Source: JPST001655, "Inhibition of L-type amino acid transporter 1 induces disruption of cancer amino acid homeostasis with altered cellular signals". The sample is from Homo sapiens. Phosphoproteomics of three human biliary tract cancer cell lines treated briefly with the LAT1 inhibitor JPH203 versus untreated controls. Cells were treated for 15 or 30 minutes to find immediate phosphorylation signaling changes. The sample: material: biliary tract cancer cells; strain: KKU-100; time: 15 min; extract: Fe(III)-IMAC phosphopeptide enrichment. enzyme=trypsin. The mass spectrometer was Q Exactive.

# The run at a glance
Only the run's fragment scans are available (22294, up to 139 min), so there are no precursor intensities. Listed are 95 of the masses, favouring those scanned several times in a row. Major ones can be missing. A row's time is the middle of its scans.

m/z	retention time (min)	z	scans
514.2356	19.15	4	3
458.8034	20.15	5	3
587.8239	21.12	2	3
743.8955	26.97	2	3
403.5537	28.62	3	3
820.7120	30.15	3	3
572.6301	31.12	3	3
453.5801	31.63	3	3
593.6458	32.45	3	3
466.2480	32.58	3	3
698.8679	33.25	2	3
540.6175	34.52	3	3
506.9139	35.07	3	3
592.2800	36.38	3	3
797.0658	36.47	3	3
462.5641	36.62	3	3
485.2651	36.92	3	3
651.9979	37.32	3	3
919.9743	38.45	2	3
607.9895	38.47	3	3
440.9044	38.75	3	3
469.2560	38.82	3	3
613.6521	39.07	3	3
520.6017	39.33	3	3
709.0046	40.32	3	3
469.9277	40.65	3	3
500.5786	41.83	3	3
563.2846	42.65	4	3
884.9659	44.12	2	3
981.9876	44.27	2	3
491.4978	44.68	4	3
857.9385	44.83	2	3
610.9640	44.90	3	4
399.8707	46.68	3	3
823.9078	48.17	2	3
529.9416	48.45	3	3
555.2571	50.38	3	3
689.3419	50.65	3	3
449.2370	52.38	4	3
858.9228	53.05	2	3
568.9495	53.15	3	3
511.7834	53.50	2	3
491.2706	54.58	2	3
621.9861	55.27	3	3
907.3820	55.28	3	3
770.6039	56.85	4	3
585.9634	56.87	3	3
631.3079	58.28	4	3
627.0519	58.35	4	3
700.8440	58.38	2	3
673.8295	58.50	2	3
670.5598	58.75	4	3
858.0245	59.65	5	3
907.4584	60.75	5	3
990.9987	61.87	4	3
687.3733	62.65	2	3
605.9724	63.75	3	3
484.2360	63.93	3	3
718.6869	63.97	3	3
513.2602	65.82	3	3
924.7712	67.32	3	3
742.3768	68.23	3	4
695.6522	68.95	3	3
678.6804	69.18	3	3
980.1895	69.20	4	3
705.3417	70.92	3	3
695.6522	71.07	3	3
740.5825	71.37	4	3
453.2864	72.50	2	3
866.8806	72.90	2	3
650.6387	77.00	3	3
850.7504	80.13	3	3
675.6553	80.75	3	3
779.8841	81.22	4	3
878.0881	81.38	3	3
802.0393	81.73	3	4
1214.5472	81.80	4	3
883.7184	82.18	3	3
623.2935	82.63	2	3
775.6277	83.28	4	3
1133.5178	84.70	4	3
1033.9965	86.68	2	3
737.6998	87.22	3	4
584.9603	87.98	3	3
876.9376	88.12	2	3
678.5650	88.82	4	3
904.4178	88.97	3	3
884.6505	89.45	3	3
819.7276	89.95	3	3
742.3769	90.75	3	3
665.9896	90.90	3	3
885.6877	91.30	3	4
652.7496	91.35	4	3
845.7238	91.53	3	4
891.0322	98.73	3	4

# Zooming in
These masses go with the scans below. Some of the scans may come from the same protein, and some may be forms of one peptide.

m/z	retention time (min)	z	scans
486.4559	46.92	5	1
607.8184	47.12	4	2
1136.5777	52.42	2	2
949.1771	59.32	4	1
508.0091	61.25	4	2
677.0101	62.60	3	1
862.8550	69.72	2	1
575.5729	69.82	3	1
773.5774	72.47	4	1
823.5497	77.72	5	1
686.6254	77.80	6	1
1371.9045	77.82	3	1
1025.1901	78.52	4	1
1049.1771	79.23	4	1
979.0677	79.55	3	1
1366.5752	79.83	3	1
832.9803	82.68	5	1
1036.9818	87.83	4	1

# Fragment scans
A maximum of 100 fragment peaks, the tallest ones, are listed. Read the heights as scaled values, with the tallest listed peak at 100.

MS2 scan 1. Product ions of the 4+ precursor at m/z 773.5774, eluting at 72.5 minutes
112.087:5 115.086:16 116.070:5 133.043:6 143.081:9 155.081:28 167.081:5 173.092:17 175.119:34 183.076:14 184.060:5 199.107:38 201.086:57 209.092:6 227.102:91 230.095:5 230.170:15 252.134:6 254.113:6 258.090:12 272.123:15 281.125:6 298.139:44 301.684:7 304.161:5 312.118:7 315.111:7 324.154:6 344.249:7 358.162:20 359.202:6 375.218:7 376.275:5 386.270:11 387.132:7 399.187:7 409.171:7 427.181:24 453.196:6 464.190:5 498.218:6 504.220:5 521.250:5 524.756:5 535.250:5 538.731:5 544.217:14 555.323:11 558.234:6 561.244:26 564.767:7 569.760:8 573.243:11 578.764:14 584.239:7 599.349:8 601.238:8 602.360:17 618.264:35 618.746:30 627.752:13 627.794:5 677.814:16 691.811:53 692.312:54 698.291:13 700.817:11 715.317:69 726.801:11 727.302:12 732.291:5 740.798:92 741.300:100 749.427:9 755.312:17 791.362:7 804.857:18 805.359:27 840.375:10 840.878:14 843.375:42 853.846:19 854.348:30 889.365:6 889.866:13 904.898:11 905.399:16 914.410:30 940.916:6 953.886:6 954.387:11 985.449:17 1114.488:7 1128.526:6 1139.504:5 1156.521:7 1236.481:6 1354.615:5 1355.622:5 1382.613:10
Proposed peptide: [TMT6plex]-RFS[Phospho]FC[Carbamidomethyl]C[Carbamidomethyl]SPEPEAEAEAAAGPGPC[Carbamidomethyl]ER
Confidence in the match: 0.99
Source protein: Sequestosome-1 (SQSTM1, Q13501)
Assigned peaks:
immonium R-NH3 112.087
internal AA-CO 115.086
immonium C(cam) 133.043
internal AA 143.081
internal GP 155.081
internal EA-CO 173.092
y1 175.119
internal EA-H2O 183.076
internal PE-CO 199.107
internal EA 201.086
internal PE-H2O 209.092
internal PE 227.102
internal PC[Carbamidomethyl]-CO 230.095
cleaved tag 230.170
internal PGP 252.134
internal PC[Carbamidomethyl] 258.090
y4-H2O 2+ 272.123
y4 2+ 281.125
internal PEA 298.139
b3-H3PO4 2+ 301.684
y2 304.161
internal GPC[Carbamidomethyl] 315.111
internal PEP 324.154
y6 2+ 358.162
b4-H3PO4 2+ 375.218
b1 386.270
internal PC[Carbamidomethyl]E 387.132
internal EPEA 427.181
internal PEPE 453.196
y3 464.190
internal PEAEA 498.218
b5 2+ 504.220
b6-H3PO4 2+ 535.250
y4-NH3 544.217
y4 561.244
b7-H3PO4 2+ 578.764
b6 2+ 584.239
y5-NH3 601.238
b3-H3PO4 602.360
y5 618.264
b7-H2O 2+ 618.746
b7 2+ 627.752
b9-H3PO4 2+ 691.811
b9-H3PO4 2+ iso1 692.312
y6-NH3 698.291
y6 715.317
b9-NH3 2+ 732.291
b9 2+ 740.798
b9 2+ iso1 741.300
b4-H3PO4 749.427
y7-NH3 755.312
b11-H3PO4 2+ 804.857
b11-H3PO4 2+ iso1 805.359
b12-H3PO4 2+ 840.375
b12-H3PO4 2+ iso1 840.878
y8 843.375
b11 2+ 853.846
b11 2+ iso1 854.348
b12 2+ 889.365
b13-H3PO4 2+ 904.898
b13-H3PO4 2+ iso1 905.399
y9 914.410
b13 2+ 953.886
b13 2+ iso1 954.387
y10 985.449
y11 1114.488
b7-H3PO4 1156.521
b7-H2O 1236.481
b9-H3PO4 1382.613

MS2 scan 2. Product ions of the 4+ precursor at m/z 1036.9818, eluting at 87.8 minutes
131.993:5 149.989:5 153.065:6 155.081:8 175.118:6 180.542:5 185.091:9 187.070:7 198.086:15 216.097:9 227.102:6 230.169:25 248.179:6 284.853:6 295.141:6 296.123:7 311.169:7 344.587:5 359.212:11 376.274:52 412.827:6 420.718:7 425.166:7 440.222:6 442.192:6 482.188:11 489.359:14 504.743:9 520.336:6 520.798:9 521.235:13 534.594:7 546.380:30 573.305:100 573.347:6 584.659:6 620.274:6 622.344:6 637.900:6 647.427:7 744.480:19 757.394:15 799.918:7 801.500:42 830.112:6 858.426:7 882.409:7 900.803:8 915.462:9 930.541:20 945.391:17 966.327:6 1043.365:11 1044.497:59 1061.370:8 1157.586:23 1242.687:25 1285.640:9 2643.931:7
Proposed peptide: [TMT6plex]-EVDPSTGELQS[Phospho]LQMPES[Phospho]EGPSSLDPSQEGPTGLK[TMT6plex]
Confidence in the match: 0.20
Other possibilities: [TMT6plex]-EVDPSTGELQS[Phospho]LQMPESEGPS[Phospho]SLDPSQEGPTGLK[TMT6plex], 0.15; [TMT6plex]-EVDPSTGELQS[Phospho]LQMPESEGPSS[Phospho]LDPSQEGPTGLK[TMT6plex], 0.15; [TMT6plex]-EVDPSTGELQSLQMPES[Phospho]EGPS[Phospho]SLDPSQEGPTGLK[TMT6plex], 0.10; something else, 0.40
Positional isomers that this scan does not fully resolve.
Source protein: Sequestosome-1 (SQSTM1, Q13501), if the peptide is right
Assigned peaks under the best match:
internal GP 155.081
internal PS 185.091
internal GE 187.070
internal SQ-H2O 198.086
internal SQ 216.097
internal PE 227.102
cleaved tag 230.169
b1 359.212
y1 376.274
internal PSQE 442.192
y2 489.359
y8-H2O 2+ 520.798
y3 546.380
b3 573.305
y4 647.427
y5 744.480
b5 757.394
y6 801.500
b7 915.462
y7 930.541
b8 1044.497
b9 1157.586
y10 1242.687
b10 1285.640

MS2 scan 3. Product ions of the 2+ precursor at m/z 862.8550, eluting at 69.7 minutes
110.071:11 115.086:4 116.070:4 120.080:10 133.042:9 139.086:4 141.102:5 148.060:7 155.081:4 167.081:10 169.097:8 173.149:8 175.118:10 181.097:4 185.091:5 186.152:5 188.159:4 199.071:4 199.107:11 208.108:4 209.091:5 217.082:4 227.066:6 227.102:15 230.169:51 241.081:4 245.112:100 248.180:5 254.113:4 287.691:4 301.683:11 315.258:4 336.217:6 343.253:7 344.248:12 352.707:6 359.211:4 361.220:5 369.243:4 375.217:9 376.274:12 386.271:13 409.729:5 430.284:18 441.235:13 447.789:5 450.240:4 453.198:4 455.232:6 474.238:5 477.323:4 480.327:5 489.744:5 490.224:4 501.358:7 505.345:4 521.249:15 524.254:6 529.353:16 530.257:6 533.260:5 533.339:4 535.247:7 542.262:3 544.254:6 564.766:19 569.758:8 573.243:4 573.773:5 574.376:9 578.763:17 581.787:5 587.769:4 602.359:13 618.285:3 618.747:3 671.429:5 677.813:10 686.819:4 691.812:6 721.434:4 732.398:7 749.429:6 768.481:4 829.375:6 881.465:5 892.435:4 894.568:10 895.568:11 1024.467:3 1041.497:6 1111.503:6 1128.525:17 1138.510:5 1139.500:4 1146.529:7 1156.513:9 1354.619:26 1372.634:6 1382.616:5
Proposed peptide: [TMT6plex]-RFS[Phospho]FC[Carbamidomethyl]C[Carbamidomethyl]SPEPE
Confidence in the match: 0.90
Other possibilities: [TMT6plex]-RFSFC[Carbamidomethyl]C[Carbamidomethyl]S[Phospho]PEPE, 0.05
Positional isomers that this scan does not fully resolve.
Source protein: Sequestosome-1 (SQSTM1, Q13501)
Assigned peaks under the best match:
immonium F 120.080
immonium C(cam) 133.042
y1 148.060
y2-H2O 227.102
cleaved tag 230.169
y2 245.112
b1 386.271
y4-H2O 453.198
b5-H3PO4 2+ 455.232
a2 505.345
b2 533.339
b6-H3PO4 2+ 535.247
b7-H3PO4 2+ 578.763
b3-H3PO4 602.359
b7-H2O 2+ 618.747
b9-H3PO4 2+ 691.812
b4-H3PO4 749.429
b7-H3PO4 1156.513
b9-H3PO4 1382.616

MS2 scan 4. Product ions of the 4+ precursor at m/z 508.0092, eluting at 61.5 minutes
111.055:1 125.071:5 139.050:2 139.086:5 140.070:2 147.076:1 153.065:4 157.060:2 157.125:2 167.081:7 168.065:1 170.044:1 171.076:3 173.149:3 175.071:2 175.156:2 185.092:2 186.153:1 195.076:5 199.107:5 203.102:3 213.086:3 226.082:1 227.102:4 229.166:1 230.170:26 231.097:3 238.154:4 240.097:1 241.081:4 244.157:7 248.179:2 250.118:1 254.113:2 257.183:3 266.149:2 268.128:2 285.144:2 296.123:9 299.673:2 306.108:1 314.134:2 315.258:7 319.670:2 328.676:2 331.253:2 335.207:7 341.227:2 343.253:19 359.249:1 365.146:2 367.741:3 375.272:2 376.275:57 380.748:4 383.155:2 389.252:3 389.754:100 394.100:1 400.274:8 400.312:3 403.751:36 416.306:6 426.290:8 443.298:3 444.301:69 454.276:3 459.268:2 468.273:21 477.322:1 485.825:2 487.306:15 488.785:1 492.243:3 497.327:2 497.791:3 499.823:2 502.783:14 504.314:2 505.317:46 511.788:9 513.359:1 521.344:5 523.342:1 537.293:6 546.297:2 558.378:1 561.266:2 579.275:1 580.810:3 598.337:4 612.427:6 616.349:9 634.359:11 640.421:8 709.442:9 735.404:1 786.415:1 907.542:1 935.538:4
Proposed peptide: [TMT6plex]-LTPVS[Phospho]PESSSTEEK[TMT6plex]
Confidence in the match: 0.99
Source protein: Sequestosome-1 (SQSTM1, Q13501)
Assigned peaks:
internal SS-CO 147.076
internal SS-H2O 157.060
internal SS 175.071
internal TP 199.107
internal TE-CO 203.102
internal TE-H2O 213.086
internal PE 227.102
cleaved tag 230.170
internal TE 231.097
y2-H2O 2+ 244.157
internal PES-H2O 296.123
internal PES 314.134
a1 315.258
b1 343.253
y1-NH3 359.249
y1 376.275
internal S[Phospho]PE 394.100
a2 416.306
b2-H2O 426.290
b2 444.301
y2-H2O 487.306
y2 505.317
a3 513.359
b3-H2O 523.342
a4 612.427
y3-H2O 616.349
y3 634.359
b4 640.421
b5-H3PO4 709.442
y4 735.404
b7-H3PO4 935.538

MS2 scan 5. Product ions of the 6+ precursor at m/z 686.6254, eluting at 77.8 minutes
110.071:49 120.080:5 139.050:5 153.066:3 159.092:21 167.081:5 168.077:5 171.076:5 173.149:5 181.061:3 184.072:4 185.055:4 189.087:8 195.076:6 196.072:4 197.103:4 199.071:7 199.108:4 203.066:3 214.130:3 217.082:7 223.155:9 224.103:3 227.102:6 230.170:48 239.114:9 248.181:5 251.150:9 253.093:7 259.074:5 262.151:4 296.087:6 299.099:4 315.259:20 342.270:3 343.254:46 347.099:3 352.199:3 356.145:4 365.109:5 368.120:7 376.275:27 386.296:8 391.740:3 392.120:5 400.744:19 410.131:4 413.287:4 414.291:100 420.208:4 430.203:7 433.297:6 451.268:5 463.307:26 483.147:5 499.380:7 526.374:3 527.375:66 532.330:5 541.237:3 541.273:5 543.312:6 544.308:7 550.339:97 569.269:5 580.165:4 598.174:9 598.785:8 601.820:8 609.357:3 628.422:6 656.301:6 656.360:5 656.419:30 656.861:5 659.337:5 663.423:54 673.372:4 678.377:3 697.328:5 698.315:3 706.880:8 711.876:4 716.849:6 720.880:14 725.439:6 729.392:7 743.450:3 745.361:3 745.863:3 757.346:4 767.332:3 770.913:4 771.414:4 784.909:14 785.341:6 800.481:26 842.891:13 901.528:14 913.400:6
Proposed peptide: [TMT6plex]-IALESEGRPEEQM[Oxidation]ES[Phospho]DNC[Carbamidomethyl]S[Phospho]GGDDDWTHLSSK[TMT6plex] selected as M+1
Confidence in the match: 0.90
Other possibilities: [TMT6plex]-IALESEGRPEEQM[Oxidation]ES[Phospho]DN[Deamidated]C[Carbamidomethyl]S[Phospho]GGDDDWTHLSSK[TMT6plex], 0.10
Either deamidation, or the instrument picked a heavier isotope.
Source protein: Sequestosome-1 (SQSTM1, Q13501)
Assigned peaks under the best match:
immonium H 110.071
immonium W 159.092
internal ES-CO 189.087
internal ES-H2O 199.071
internal PE-CO 199.108
internal GR 214.130
internal ES 217.082
y2-H2O 2+ 223.155
internal PE 227.102
cleaved tag 230.170
internal TH 239.114
internal HL 251.150
a1 315.259
b1 343.254
internal THL 352.199
internal PEE 356.145
y1 376.275
a2 386.296
y5-H2O 2+ 391.740
y5 2+ 400.744
b2 414.291
internal SEGR 430.203
y6 2+ 451.268
y2 463.307
a3 499.380
b3 527.375
y3-H2O 532.330
b8 2+ 543.312
y7 2+ 544.308
y3 550.339
y8 2+ 601.820
a4 628.422
b10 2+ 656.360
b4 656.419
b10 2+ iso1 656.861
y9 2+ 659.337
y4 663.423
b11-H2O 2+ 711.876
y10 2+ 716.849
b11 2+ 720.880
b5-H2O 725.439
b5 743.450
y11 2+ 745.361
y11 2+ iso1 745.863
b12 2+ 784.909
y5 800.481
y6 901.528

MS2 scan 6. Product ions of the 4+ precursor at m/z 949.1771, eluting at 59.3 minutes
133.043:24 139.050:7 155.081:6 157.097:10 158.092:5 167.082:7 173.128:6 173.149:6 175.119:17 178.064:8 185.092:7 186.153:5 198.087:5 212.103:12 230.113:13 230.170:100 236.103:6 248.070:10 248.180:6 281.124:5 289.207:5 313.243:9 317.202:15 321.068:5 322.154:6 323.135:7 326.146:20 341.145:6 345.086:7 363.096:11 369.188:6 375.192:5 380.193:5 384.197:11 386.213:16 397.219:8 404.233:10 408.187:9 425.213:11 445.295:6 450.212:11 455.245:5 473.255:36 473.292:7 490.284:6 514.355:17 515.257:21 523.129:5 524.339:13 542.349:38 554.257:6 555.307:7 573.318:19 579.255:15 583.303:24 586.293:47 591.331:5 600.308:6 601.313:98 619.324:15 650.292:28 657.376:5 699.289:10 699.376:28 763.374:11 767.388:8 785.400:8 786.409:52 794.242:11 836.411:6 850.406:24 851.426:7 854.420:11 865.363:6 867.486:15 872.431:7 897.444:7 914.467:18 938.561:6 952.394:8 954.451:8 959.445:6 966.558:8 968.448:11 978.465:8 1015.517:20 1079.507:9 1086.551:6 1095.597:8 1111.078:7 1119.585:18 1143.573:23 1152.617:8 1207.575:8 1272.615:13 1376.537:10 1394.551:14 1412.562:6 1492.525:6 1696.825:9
Proposed peptide: [TMT6plex]-SSS[Phospho]QPSSC[Carbamidomethyl]C[Carbamidomethyl]SDPSK[TMT6plex]PGGNVEGATQSLAEQM[Oxidation]R
Confidence in the match: 0.80
Other possibilities: [TMT6plex]-SSSQPS[Phospho]SC[Carbamidomethyl]C[Carbamidomethyl]SDPSK[TMT6plex]PGGNVEGATQSLAEQM[Oxidation]R, 0.10
Positional isomers that this scan does not fully resolve.
Source protein: Sequestosome-1 (SQSTM1, Q13501)
Assigned peaks under the best match:
immonium C(cam) 133.043
y1-NH3 158.092
y1 175.119
internal PGG 212.103
internal GAT 230.113
cleaved tag 230.170
y4-H2O 2+ 281.124
a1 289.207
b1 317.202
y2 322.154
internal PGGN 326.146
internal C[Carbamidomethyl]SD-H2O 345.086
internal C[Carbamidomethyl]SD 363.096
y3-CH4SO 386.213
b2 404.233
internal PGGNV 425.213
y3 450.212
b3-H3PO4 473.255
y4-CH4SO 515.257
internal C[Carbamidomethyl]C[Carbamidomethyl]SD 523.129
internal PSK[TMT6plex]-H2O 524.339
internal PSK[TMT6plex] 542.349
internal PGGNVE 554.257
y4 579.255
y5-CH4SO 586.293
b4-H3PO4 601.313
y5 650.292
internal DPSK[TMT6plex] 657.376
b4 699.289
y6-CH4SO 699.376
y6 763.374
b6-H3PO4 785.400
y7-CH4SO 786.409
y7 850.406
b6-H2O 865.363
b7-H3PO4 872.431
y8-CH4SO 914.467
b7-H2O 952.394
b14-H3PO4 2+ 968.448
y8 978.465
y9-CH4SO 1015.517
y9 1079.507
y10-CH4SO 1086.551
y11-CH4SO 1143.573
y11 1207.575
y12-CH4SO 1272.615
b11-H3PO4 1394.551
b11 1492.525
y17-CH4SO 1696.825

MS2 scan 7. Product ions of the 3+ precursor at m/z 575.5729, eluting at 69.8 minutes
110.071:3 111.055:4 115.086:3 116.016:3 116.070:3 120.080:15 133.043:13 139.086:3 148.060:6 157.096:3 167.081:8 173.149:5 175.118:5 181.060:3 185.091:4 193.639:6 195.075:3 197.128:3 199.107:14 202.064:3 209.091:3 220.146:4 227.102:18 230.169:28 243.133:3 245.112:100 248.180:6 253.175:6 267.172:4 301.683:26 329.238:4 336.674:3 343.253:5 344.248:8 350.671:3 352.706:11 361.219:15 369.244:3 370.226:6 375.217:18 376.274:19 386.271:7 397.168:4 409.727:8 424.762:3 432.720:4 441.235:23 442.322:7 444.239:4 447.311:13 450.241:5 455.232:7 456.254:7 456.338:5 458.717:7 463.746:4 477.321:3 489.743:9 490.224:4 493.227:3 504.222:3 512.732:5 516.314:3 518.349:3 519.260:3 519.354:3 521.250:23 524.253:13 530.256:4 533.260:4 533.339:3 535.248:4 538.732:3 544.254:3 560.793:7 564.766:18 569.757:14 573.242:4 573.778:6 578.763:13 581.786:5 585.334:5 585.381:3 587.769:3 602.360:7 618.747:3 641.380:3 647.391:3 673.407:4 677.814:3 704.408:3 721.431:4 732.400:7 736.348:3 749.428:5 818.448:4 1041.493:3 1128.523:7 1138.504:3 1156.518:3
Same neutral mass as scan 3, at another charge and at about the same time. Recurring here: scan 3's b1, b2, y1 and y2.
Proposed peptide: [TMT6plex]-RFS[Phospho]FC[Carbamidomethyl]C[Carbamidomethyl]SPEPE
Confidence in the match: 0.99
Source protein: Sequestosome-1 (SQSTM1, Q13501)
Assigned peaks:
immonium F 120.080
immonium C(cam) 133.043
y1 148.060
b1 2+ 193.639
y2-H2O 227.102
cleaved tag 230.169
y2 245.112
b2 2+ 267.172
b3-H3PO4 2+ 301.683
b3 2+ 350.671
b4-H3PO4 2+ 375.217
b1 386.271
b5-H3PO4 2+ 455.232
b5 2+ 504.222
b2-NH3 516.314
b2 533.339
b6-H3PO4 2+ 535.248
b7-H3PO4 2+ 578.763
b3-H3PO4 602.360
b7-H2O 2+ 618.747
b4-H3PO4 749.428
b7-H3PO4 1156.518

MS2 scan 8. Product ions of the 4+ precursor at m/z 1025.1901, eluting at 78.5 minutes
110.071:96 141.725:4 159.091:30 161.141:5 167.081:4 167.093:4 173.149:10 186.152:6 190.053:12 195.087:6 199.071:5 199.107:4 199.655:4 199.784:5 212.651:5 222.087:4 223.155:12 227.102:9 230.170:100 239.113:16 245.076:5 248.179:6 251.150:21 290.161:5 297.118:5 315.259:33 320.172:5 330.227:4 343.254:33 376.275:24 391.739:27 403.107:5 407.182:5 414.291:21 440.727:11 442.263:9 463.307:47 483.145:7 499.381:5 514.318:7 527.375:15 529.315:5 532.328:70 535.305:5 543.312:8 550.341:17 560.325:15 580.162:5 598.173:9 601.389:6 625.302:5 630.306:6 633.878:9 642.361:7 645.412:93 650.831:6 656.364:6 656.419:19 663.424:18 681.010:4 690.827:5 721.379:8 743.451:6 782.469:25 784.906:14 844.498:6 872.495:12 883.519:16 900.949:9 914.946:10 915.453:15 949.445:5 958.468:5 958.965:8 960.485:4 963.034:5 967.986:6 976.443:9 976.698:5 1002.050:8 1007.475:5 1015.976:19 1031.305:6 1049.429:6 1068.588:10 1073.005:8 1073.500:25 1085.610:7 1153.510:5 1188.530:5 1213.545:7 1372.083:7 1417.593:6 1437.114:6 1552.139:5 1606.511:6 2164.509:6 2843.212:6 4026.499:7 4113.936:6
Proposed peptide: [TMT6plex]-IALESEGRPEEQMESDNC[Carbamidomethyl]S[Phospho]GGDDDWTHLS[Phospho]SK[TMT6plex]
Confidence in the match: 0.98
Source protein: Sequestosome-1 (SQSTM1, Q13501)
Assigned peaks:
immonium H 110.071
immonium W 159.091
internal PE-CO 199.107
y2-H2O 2+ 223.155
internal PE 227.102
cleaved tag 230.170
internal TH 239.113
internal HL 251.150
a1 315.259
b1 343.254
y1 376.275
y5-H3PO4 2+ 391.739
internal GDDD 403.107
b2 414.291
y5 2+ 440.727
y6-H3PO4 2+ 442.263
y2 463.307
a3 499.381
b3 527.375
y3-H3PO4 532.328
y7-H3PO4 2+ 535.305
b8 2+ 543.312
y3 630.306
y4-H3PO4 645.412
b10 2+ 656.364
b4 656.419
b5 743.451
y5-H3PO4 782.469
b12 2+ 784.906
a6 844.498
b6 872.495
y6-H3PO4 883.519
b14 2+ 914.946
b14 2+ iso1 915.453
b15 2+ 958.468
b15 2+ iso1 958.965
b16-NH3 2+ 1007.475
b16 2+ 1015.976
b8-NH3 1068.588
b17 2+ 1073.005
b8 1085.610

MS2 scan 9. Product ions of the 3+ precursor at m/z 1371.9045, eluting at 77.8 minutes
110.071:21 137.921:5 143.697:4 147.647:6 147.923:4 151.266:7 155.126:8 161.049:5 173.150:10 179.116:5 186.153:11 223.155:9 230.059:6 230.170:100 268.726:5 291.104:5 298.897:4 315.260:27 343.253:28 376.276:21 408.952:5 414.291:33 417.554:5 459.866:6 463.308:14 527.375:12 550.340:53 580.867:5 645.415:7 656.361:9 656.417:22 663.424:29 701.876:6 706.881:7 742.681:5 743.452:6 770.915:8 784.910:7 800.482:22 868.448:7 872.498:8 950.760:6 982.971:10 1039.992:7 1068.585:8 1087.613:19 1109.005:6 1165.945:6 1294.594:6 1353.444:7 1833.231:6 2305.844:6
Against scan 8, the neutral mass is about 15.96 Da heavier. Shared peaks include that scan's b3, b4, b5, b6, b10 2+, b12 2+, y1 and y2.
Proposed peptide: [TMT6plex]-IALESEGRPEEQM[Oxidation]ES[Phospho]DNC[Carbamidomethyl]S[Phospho]GGDDDWTHLSSK[TMT6plex]
Confidence in the match: 0.90
Source protein: Sequestosome-1 (SQSTM1, Q13501)
Assigned peaks:
immonium H 110.071
y2-H2O 2+ 223.155
cleaved tag 230.170
a1 315.260
b1 343.253
y1 376.276
b2 414.291
y2 463.308
b3 527.375
y3 550.340
y4-H2O 645.415
b10 2+ 656.361
b4 656.417
y4 663.424
b5 743.452
b12 2+ 784.910
y5 800.482
b6 872.498
b8-NH3 1068.585
y7 1087.613

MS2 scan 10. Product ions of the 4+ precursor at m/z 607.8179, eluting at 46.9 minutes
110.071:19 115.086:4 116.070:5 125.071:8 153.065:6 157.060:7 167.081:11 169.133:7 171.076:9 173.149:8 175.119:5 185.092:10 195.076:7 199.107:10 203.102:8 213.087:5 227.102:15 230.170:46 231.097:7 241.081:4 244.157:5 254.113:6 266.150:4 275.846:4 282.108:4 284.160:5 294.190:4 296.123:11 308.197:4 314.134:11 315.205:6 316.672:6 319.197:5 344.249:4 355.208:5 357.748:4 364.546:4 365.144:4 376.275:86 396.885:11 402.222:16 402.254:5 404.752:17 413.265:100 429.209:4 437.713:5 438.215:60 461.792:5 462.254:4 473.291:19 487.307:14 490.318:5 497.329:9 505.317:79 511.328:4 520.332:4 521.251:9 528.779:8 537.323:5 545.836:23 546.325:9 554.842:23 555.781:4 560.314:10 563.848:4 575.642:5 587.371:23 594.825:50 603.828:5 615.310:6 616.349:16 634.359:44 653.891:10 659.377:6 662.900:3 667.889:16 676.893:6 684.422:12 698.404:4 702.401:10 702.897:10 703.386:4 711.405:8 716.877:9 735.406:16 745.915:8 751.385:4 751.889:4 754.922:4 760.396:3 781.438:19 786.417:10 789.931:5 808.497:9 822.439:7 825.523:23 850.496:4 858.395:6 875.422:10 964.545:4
Compared with scan 4, the neutral mass is about 399.23 Da heavier. The peaks in common include scan 4's y1, y2, y3 and y4.
Proposed peptide: [TMT6plex]-RSRLT[Phospho]PVSPESSSTEEK[TMT6plex]
Confidence in the match: 0.98
Source protein: Sequestosome-1 (SQSTM1, Q13501)
Assigned peaks:
internal SP-H2O 167.081
internal SP 185.092
internal PE-CO 199.107
internal TE-CO 203.102
internal TE-H2O 213.087
internal PE 227.102
cleaved tag 230.170
internal TE 231.097
y2-H2O 2+ 244.157
internal PVS-H2O 266.150
internal PVS 284.160
internal SPE-H2O 296.123
internal SPE 314.134
b3 2+ 315.205
y1 376.275
b5-H3PO4 2+ 413.265
b6-H3PO4 2+ 461.792
b5 2+ 462.254
y2-H2O 487.307
y2 505.317
b7-H3PO4 2+ 511.328
b8-H3PO4 2+ 554.842
b7 2+ 560.314
b8-H2O 2+ 594.825
b8 2+ 603.828
y3-H2O 616.349
y3 634.359
b10-H3PO4 2+ 667.889
b11-H3PO4 2+ 711.405
b10 2+ 716.877
y4 735.406
b11-H2O 2+ 751.385
b11-H2O 2+ iso1 751.889
b12-H3PO4 2+ 754.922
b11 2+ 760.396
y5 822.439
b5-H3PO4 825.523

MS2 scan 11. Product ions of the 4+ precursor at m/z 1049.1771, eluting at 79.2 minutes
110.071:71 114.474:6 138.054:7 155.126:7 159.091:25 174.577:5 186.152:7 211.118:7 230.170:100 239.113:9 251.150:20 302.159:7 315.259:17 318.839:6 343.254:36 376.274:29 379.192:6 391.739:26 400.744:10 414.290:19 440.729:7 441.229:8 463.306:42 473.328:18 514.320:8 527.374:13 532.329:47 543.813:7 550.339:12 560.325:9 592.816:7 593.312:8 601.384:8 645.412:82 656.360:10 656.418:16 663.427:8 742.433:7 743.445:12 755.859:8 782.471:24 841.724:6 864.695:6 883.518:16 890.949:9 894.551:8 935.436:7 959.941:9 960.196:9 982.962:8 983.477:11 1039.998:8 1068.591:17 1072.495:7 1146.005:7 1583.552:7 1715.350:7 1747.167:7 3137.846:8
Relative to scan 9, the neutral mass is about 79.99 Da heavier. The peaks in common include scan 9's b1, b2, b3, b4, b5, b10 2+, y1 and y2.
Proposed peptide: [TMT6plex]-IALESEGRPEEQM[Oxidation]ES[Phospho]DNC[Carbamidomethyl]S[Phospho]GGDDDWTHLS[Phospho]SK[TMT6plex]
Confidence in the match: 0.90
Source protein: Sequestosome-1 (SQSTM1, Q13501)
Assigned peaks:
immonium H 110.071
immonium W 159.091
internal TH-CO 211.118
cleaved tag 230.170
internal TH 239.113
internal HL 251.150
a1 315.259
b1 343.254
y1 376.274
y5-H3PO4 2+ 391.739
b2 414.290
y5 2+ 440.729
y5 2+ iso1 441.229
y2 463.306
b3 527.374
y3-H3PO4 532.329
y8-H3PO4 2+ 592.816
y8-H3PO4 2+ iso1 593.312
y4-H3PO4 645.412
b10 2+ 656.360
b4 656.418
b5 743.445
y5-H3PO4 782.471
y6-H3PO4 883.518
b8-NH3 1068.591

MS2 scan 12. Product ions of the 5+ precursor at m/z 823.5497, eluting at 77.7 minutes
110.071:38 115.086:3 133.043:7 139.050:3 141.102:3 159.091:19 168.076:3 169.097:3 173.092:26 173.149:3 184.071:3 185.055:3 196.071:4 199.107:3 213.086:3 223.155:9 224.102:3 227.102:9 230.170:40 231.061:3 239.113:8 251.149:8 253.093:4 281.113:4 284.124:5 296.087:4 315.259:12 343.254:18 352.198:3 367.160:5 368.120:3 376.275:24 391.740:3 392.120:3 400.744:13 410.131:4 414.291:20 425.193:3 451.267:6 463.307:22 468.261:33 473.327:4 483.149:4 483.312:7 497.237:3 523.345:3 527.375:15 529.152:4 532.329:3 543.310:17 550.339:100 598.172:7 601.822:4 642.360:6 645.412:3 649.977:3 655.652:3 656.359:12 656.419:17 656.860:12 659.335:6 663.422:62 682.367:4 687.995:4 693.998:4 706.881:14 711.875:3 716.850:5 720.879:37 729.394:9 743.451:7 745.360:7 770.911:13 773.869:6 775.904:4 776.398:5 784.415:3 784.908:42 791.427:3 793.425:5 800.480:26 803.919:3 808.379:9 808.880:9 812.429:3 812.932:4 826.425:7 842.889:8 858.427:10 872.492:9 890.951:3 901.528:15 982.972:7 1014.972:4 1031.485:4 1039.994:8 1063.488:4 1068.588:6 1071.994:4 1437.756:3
Same neutral mass as scan 9, at another charge and at about the same time. Recurring here: that scan's b6, b10 2+, b12 2+, y1, y2, y3, y4 and y5.
Proposed peptide: [TMT6plex]-IALESEGRPEEQM[Oxidation]ES[Phospho]DNC[Carbamidomethyl]S[Phospho]GGDDDWTHLSSK[TMT6plex]
Confidence in the match: 0.99
Source protein: Sequestosome-1 (SQSTM1, Q13501)
Assigned peaks:
immonium H 110.071
immonium C(cam) 133.043
immonium W 159.091
internal PE-CO 199.107
y2-H2O 2+ 223.155
internal PE 227.102
cleaved tag 230.170
internal DD 231.061
internal TH 239.113
internal HL 251.149
a1 315.259
b1 343.254
internal THL 352.198
y1 376.275
y5-H2O 2+ 391.740
y5 2+ 400.744
b2 414.291
internal WTH 425.193
y6 2+ 451.267
y2 463.307
y11 3+ 497.237
b3 527.375
y3-H2O 532.329
b8 2+ 543.310
y3 550.339
y8 2+ 601.822
y4-H2O 645.412
b10 2+ 656.359
b4 656.419
b10 2+ iso1 656.860
y9 2+ 659.335
y4 663.422
b11-H2O 2+ 711.875
y10 2+ 716.850
b11 2+ 720.879
b5 743.451
y11 2+ 745.360
y12 2+ 773.869
b12-H2O 2+ 775.904
b12-NH3 2+ 776.398
b12 2+ 784.908
y5 800.480
y13-H3PO4 2+ 808.379
y13-H3PO4 2+ iso1 808.880
b13 2+ 858.427
b6 872.492
y6 901.528
b16-H3PO4 2+ 1014.972
b8-NH3 1068.588
b17-H3PO4 2+ 1071.994

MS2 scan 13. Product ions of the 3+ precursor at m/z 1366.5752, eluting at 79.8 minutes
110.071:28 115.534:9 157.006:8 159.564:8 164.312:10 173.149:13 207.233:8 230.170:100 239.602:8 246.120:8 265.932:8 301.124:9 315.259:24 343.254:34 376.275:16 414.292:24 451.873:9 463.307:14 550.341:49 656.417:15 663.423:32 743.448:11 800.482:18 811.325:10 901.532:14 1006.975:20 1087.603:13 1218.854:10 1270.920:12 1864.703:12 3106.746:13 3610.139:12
Same neutral mass as scan 8, in a different charge state. A modification may sit on another residue here, which would move the fragments between the two sites. The peaks in common include that scan's b1, b2, b4, b5, y1 and y2.
Proposed peptide: [TMT6plex]-IALESEGRPEEQMES[Phospho]DNC[Carbamidomethyl]S[Phospho]GGDDDWTHLSSK[TMT6plex]
Confidence in the match: 0.85
Other possibilities: something else, 0.15
Source protein: Sequestosome-1 (SQSTM1, Q13501)
Assigned peaks:
immonium H 110.071
cleaved tag 230.170
a1 315.259
b1 343.254
y1 376.275
b2 414.292
y2 463.307
y3 550.341
b4 656.417
y4 663.423
b5 743.448
y5 800.482
y6 901.532
b16-H3PO4 2+ 1006.975
y7 1087.603

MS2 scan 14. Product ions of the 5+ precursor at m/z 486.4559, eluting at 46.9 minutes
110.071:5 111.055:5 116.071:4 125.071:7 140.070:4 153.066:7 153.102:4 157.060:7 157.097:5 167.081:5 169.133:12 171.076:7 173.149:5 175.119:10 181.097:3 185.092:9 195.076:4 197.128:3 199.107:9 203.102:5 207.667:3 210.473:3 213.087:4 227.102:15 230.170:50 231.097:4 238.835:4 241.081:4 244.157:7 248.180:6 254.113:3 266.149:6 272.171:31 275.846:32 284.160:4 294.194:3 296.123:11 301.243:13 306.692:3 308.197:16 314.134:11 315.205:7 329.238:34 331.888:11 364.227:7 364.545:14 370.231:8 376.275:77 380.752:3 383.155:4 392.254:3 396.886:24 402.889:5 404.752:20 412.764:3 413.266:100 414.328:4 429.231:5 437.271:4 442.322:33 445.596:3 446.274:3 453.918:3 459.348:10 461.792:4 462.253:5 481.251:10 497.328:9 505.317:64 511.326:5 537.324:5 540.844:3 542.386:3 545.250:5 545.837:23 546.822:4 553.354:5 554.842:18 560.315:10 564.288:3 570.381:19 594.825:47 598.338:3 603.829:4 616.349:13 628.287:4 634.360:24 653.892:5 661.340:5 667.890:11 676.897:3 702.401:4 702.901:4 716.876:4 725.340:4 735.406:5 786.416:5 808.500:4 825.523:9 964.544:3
The same neutral mass as scan 10, at another charge and at about the same time. Shared peaks include scan 10's b5 2+, b7 2+, b8 2+, b10 2+, y1, y2, y3 and y4.
Proposed peptide: [TMT6plex]-RSRLT[Phospho]PVSPESSSTEEK[TMT6plex]
Confidence in the match: 0.95
Source protein: Sequestosome-1 (SQSTM1, Q13501)
Assigned peaks:
b3 3+ 210.473
cleaved tag 230.170
y2-H2O 2+ 244.157
internal PVS-H2O 266.149
internal PVS 284.160
internal SPE-H2O 296.123
b3-NH3 2+ 306.692
internal SPE 314.134
b3 2+ 315.205
y1 376.275
b8 3+ 402.889
b5-H3PO4 2+ 413.266
b6-H3PO4 2+ 461.792
b5 2+ 462.253
y2 505.317
b7-H3PO4 2+ 511.326
b8-H3PO4 2+ 554.842
b7 2+ 560.315
b8-H2O 2+ 594.825
b8 2+ 603.829
y3-H2O 616.349
y3 634.360
b10-H3PO4 2+ 667.890
b10 2+ 716.876
y4 735.406
b5-H3PO4 825.523

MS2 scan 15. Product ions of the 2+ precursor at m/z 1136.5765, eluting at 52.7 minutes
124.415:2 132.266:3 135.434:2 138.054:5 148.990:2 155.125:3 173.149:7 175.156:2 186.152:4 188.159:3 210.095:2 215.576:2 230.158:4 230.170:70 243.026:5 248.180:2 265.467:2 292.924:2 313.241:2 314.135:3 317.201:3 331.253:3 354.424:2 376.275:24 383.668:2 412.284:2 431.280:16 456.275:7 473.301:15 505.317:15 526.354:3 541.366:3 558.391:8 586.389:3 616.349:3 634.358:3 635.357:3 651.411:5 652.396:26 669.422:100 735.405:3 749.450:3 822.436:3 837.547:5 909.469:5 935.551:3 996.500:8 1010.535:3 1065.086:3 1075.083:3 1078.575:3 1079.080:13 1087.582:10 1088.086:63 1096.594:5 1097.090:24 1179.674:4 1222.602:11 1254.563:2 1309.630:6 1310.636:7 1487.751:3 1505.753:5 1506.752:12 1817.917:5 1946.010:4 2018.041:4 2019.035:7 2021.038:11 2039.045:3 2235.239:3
Compared with scan 10, the neutral mass is about 156.10 Da lighter. The peaks in common include scan 10's y1, y2, y3, y4 and y5.
Proposed peptide: [TMT6plex]-SRLT[Phospho]PVSPESSSTEEK[TMT6plex]
Confidence in the match: 0.99
Source protein: Sequestosome-1 (SQSTM1, Q13501)
Assigned peaks:
cleaved tag 230.170
internal SPE 314.135
b1 317.201
y1 376.275
b2-NH3 456.275
b2 473.301
y2 505.317
a3 558.391
b3 586.389
y3-H2O 616.349
y3 634.358
b4-H3PO4 669.422
y4 735.405
y5 822.436
y6 909.469
y7 996.500
parent-H3PO4 2+ 1087.582
y9 1222.602
y10 1309.630
y10 iso1 1310.636
y12-H2O 1487.751
y12 1505.753

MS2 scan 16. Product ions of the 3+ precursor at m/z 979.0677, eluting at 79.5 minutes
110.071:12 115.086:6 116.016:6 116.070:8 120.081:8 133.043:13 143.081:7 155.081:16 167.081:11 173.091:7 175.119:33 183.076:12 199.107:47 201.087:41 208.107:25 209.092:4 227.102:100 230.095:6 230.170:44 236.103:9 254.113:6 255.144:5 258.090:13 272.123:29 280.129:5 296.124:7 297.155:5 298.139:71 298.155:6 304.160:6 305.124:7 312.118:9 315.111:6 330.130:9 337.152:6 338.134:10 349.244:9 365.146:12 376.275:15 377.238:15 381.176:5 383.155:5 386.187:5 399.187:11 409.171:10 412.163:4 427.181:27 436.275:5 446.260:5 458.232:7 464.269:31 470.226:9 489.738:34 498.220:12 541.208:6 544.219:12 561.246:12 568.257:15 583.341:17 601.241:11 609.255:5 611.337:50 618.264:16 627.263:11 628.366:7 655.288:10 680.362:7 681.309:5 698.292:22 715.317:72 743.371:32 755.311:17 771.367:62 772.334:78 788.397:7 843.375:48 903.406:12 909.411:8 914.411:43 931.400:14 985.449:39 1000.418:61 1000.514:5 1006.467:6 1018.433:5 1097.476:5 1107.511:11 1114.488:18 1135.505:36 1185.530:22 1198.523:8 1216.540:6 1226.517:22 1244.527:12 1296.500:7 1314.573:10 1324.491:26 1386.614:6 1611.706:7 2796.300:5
Relative to scan 1, this peptide measures about 156.10 Da lighter. Recurring here: scan 1's y2, y4, y5, y6, y8, y9, y10 and y11.
Proposed peptide: [TMT6plex]-FSFC[Carbamidomethyl]C[Carbamidomethyl]S[Phospho]PEPEAEAEAAAGPGPC[Carbamidomethyl]ER
Confidence in the match: 0.99
Source protein: Sequestosome-1 (SQSTM1, Q13501)
Assigned peaks:
internal AA-CO 115.086
immonium F 120.081
immonium C(cam) 133.043
internal AA 143.081
internal GP 155.081
internal EA-CO 173.091
y1 175.119
internal EA-H2O 183.076
internal PE-CO 199.107
internal EA 201.087
internal PE-H2O 209.092
internal PE 227.102
internal PC[Carbamidomethyl]-CO 230.095
cleaved tag 230.170
internal PC[Carbamidomethyl] 258.090
y4-H2O 2+ 272.123
internal PEA-H2O 280.129
internal AAGP 297.155
internal PEA 298.139
y2 304.160
internal EAE-H2O 312.118
internal GPC[Carbamidomethyl] 315.111
internal EAE 330.130
a1 349.244
b1 377.238
internal PGPC[Carbamidomethyl] 412.163
internal EPEA 427.181
a2 436.275
b2-H2O 446.260
b2 464.269
internal PEAEA 498.220
internal PGPC[Carbamidomethyl]E 541.208
y4-NH3 544.219
y4 561.246
a3 583.341
y5-NH3 601.241
b3 611.337
y5 618.264
internal PEAEAE 627.263
y6-NH3 698.292
y6 715.317
a4 743.371
y7-NH3 755.311
b4 771.367
y7 772.334
y8 843.375
a5 903.406
y9 914.411
b5 931.400
y10 985.449
b6-H3PO4 1000.418
b7-H3PO4 1097.476
y11 1114.488
y12 1185.530
b8-H3PO4 1226.517
a8 1296.500
y13 1314.573
b8 1324.491
y16 1611.706

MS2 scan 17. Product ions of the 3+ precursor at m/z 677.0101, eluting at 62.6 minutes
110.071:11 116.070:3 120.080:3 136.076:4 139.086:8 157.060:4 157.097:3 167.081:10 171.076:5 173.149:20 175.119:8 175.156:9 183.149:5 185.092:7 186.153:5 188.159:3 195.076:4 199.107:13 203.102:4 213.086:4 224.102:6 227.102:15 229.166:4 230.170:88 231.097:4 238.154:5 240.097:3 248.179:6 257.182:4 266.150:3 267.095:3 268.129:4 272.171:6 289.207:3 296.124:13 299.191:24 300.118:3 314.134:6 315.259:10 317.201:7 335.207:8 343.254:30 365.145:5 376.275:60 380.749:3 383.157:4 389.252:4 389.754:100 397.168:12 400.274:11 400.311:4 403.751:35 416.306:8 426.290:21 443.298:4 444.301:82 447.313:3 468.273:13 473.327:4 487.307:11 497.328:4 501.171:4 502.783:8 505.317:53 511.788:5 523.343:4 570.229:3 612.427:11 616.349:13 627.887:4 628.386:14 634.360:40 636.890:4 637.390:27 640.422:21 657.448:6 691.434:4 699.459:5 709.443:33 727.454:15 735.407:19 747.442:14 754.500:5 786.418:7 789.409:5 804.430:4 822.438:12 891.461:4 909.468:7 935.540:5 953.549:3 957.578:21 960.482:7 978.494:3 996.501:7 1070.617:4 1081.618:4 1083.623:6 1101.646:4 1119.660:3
Same neutral mass as scan 4, in a different charge state. The peaks in common include scan 4's b1, b2, b4, y1, y2, y3 and y4.
Proposed peptide: [TMT6plex]-LTPVS[Phospho]PESSSTEEK[TMT6plex]
Confidence in the match: 0.98
Source protein: Sequestosome-1 (SQSTM1, Q13501)
Assigned peaks:
cleaved tag 230.170
internal PES-H2O 296.124
internal PES 314.134
a1 315.259
b1 343.254
y1 376.275
a2 416.306
b2-H2O 426.290
b2 444.301
y2-H2O 487.307
y2 505.317
b3-H2O 523.343
a4 612.427
y3-H2O 616.349
y3 634.360
b4 640.422
b5-H3PO4 709.443
y4 735.407
b5-H2O 789.409
y5-H2O 804.430
y5 822.438
y6-H2O 891.461
y6 909.468
b7-H3PO4 935.540
y7-H2O 978.494
y7 996.501

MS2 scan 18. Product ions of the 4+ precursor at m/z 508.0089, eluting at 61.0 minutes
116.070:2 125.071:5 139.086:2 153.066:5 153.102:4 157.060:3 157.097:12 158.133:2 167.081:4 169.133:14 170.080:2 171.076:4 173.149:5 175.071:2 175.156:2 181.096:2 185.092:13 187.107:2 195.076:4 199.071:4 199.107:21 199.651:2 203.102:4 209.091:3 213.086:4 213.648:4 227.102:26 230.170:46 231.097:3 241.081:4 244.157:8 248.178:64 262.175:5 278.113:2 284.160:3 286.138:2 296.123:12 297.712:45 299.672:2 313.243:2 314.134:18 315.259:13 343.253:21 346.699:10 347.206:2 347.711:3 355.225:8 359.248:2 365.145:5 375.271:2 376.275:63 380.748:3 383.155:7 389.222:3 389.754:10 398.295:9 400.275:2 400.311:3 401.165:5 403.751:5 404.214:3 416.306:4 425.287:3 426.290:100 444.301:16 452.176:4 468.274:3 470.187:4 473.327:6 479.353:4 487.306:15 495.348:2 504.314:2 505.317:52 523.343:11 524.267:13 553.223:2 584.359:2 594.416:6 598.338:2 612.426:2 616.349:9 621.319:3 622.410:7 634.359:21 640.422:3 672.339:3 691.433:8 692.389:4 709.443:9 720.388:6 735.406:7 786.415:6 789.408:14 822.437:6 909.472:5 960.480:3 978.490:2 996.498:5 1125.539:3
The same precursor as scan 4. A modification may sit on another residue here, which would move the fragments between the two sites. The peaks in common include that scan's b1, y1, y2, y3 and y4.
Proposed peptide: [TMT6plex]-LT[Phospho]PVSPESSSTEEK[TMT6plex]
Confidence in the match: 0.99
Source protein: Sequestosome-1 (SQSTM1, Q13501)
Assigned peaks:
internal SS-H2O 157.060
internal SP-CO 157.097
internal SP-H2O 167.081
internal SS 175.071
internal SP 185.092
internal VS 187.107
internal PE-CO 199.107
internal TE-CO 203.102
internal PE-H2O 209.091
internal TE-H2O 213.086
internal PE 227.102
cleaved tag 230.170
internal TE 231.097
y2-H2O 2+ 244.157
internal PVS 284.160
internal SPE-H2O 296.123
internal SPE 314.134
a1 315.259
b1 343.253
y1-NH3 359.248
y1 376.275
internal SPES 401.165
b2-H3PO4 426.290
y2-H2O 487.306
y2 505.317
b3-H3PO4 523.343
b2 524.267
y3-H2O 616.349
b3 621.319
b4-H3PO4 622.410
y3 634.359
a4 692.389
b5-H3PO4 709.443
b4 720.388
y4 735.406
b5-H2O 789.408
y5 822.437
y6 909.472
y7-H2O 978.490
y7 996.498
y8 1125.539

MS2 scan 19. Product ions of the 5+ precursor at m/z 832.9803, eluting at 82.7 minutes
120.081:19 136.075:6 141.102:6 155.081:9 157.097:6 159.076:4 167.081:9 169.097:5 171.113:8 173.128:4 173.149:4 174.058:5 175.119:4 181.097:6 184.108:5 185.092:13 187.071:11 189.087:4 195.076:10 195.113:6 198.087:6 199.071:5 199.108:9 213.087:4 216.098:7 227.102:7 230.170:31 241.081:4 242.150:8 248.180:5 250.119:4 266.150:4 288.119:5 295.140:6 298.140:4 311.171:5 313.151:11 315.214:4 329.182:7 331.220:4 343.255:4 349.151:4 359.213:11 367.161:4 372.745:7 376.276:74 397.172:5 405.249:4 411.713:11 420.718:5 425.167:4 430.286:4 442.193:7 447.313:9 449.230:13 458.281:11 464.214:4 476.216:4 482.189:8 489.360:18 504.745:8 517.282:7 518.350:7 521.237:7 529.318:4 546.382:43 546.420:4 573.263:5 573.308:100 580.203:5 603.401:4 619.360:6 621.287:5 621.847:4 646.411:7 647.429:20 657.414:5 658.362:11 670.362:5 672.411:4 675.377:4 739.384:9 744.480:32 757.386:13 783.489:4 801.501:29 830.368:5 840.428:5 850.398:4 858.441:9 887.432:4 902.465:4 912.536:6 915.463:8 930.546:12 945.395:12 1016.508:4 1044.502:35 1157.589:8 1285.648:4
Proposed peptide: [TMT6plex]-EVDPSTGELQS[Phospho]LQM[Oxidation]PES[Phospho]EGPSSLDPSQEGPTGLK[TMT6plex]
Confidence in the match: 0.25
Other possibilities: [TMT6plex]-EVDPSTGELQS[Phospho]LQM[Oxidation]PESEGPS[Phospho]SLDPSQEGPTGLK[TMT6plex], 0.20; [TMT6plex]-EVDPSTGELQS[Phospho]LQM[Oxidation]PESEGPSS[Phospho]LDPSQEGPTGLK[TMT6plex], 0.20; [TMT6plex]-EVDPSTGELQSLQM[Oxidation]PESEGPS[Phospho]S[Phospho]LDPSQEGPTGLK[TMT6plex], 0.10; something else, 0.25
Positional isomers that this scan does not fully resolve.
Source protein: Sequestosome-1 (SQSTM1, Q13501), if the peptide is right
Assigned peaks under the best match:
internal GP 155.081
internal PS-CO 157.097
internal TG 159.076
internal PS-H2O 167.081
internal GL 171.113
internal PT-H2O 181.097
internal PS 185.092
internal GE 187.071
internal ST 189.087
internal SQ-H2O 198.087
internal PT 199.108
internal DP 213.087
internal SQ 216.098
internal PE 227.102
cleaved tag 230.170
internal LQ 242.150
internal TGE 288.119
internal PSQ-H2O 295.140
internal PSQ 313.151
y4-H2O 2+ 315.214
a1 331.220
b1 359.213
y5 2+ 372.745
y1 376.276
a2 430.286
internal PSQE 442.193
b2 458.281
y2 489.360
y3 546.382
b3 573.308
y10 2+ 621.847
y4 647.429
b4 670.362
b5-H2O 739.384
y5 744.480
b5 757.386
y6-H2O 783.489
y6 801.501
b6-H2O 840.428
b6 858.441
y7-H2O 912.536
b7 915.463
y7 930.546
a8 1016.508
b8 1044.502
b9 1157.589
b10 1285.648

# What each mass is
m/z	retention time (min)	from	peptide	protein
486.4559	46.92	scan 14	[TMT6plex]-RSRLT[Phospho]PVSPESSSTEEK[TMT6plex]	SQSTM1
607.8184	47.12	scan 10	[TMT6plex]-RSRLT[Phospho]PVSPESSSTEEK[TMT6plex]	SQSTM1
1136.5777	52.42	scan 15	[TMT6plex]-SRLT[Phospho]PVSPESSSTEEK[TMT6plex]	SQSTM1
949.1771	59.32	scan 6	[TMT6plex]-SSS[Phospho]QPSSC[Carbamidomethyl]C[Carbamidomethyl]SDPSK[TMT6plex]PGGNVEGATQSLAEQM[Oxidation]R (site uncertain)	SQSTM1
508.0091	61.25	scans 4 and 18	[TMT6plex]-LT[Phospho]PVSPESSSTEEK[TMT6plex]	SQSTM1
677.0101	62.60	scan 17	[TMT6plex]-LTPVS[Phospho]PESSSTEEK[TMT6plex]	SQSTM1
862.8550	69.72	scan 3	[TMT6plex]-RFS[Phospho]FC[Carbamidomethyl]C[Carbamidomethyl]SPEPE (site uncertain)	SQSTM1
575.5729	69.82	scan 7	[TMT6plex]-RFS[Phospho]FC[Carbamidomethyl]C[Carbamidomethyl]SPEPE	SQSTM1
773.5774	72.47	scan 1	[TMT6plex]-RFS[Phospho]FC[Carbamidomethyl]C[Carbamidomethyl]SPEPEAEAEAAAGPGPC[Carbamidomethyl]ER	SQSTM1
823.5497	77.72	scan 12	[TMT6plex]-IALESEGRPEEQM[Oxidation]ES[Phospho]DNC[Carbamidomethyl]S[Phospho]GGDDDWTHLSSK[TMT6plex]	SQSTM1
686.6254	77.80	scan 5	[TMT6plex]-IALESEGRPEEQM[Oxidation]ES[Phospho]DNC[Carbamidomethyl]S[Phospho]GGDDDWTHLSSK[TMT6plex] selected as M+1	SQSTM1
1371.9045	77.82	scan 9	[TMT6plex]-IALESEGRPEEQM[Oxidation]ES[Phospho]DNC[Carbamidomethyl]S[Phospho]GGDDDWTHLSSK[TMT6plex]	SQSTM1
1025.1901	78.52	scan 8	[TMT6plex]-IALESEGRPEEQMESDNC[Carbamidomethyl]S[Phospho]GGDDDWTHLS[Phospho]SK[TMT6plex]	SQSTM1
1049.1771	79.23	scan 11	[TMT6plex]-IALESEGRPEEQM[Oxidation]ES[Phospho]DNC[Carbamidomethyl]S[Phospho]GGDDDWTHLS[Phospho]SK[TMT6plex]	SQSTM1
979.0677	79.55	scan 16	[TMT6plex]-FSFC[Carbamidomethyl]C[Carbamidomethyl]S[Phospho]PEPEAEAEAAAGPGPC[Carbamidomethyl]ER	SQSTM1
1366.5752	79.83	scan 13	[TMT6plex]-IALESEGRPEEQMES[Phospho]DNC[Carbamidomethyl]S[Phospho]GGDDDWTHLSSK[TMT6plex]	SQSTM1
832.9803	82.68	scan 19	[TMT6plex]-EVDPSTGELQS[Phospho]LQM[Oxidation]PES[Phospho]EGPSSLDPSQEGPTGLK[TMT6plex] (only a guess)	SQSTM1, if the peptide is right
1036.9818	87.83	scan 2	[TMT6plex]-EVDPSTGELQS[Phospho]LQMPES[Phospho]EGPSSLDPSQEGPTGLK[TMT6plex] (only a guess)	SQSTM1, if the peptide is right

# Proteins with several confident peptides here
- Scans 1, 3, 4, 5, 6, 7, 8, 9, 10, 11, 12, 13, 14, 15, 16, 17 and 18: 8 peptides of Sequestosome-1 (SQSTM1, Q13501). These scans cover residues 22-46, 265-312 and 314-344 of its 440 residues. Scans 2 and 19 may belong here too.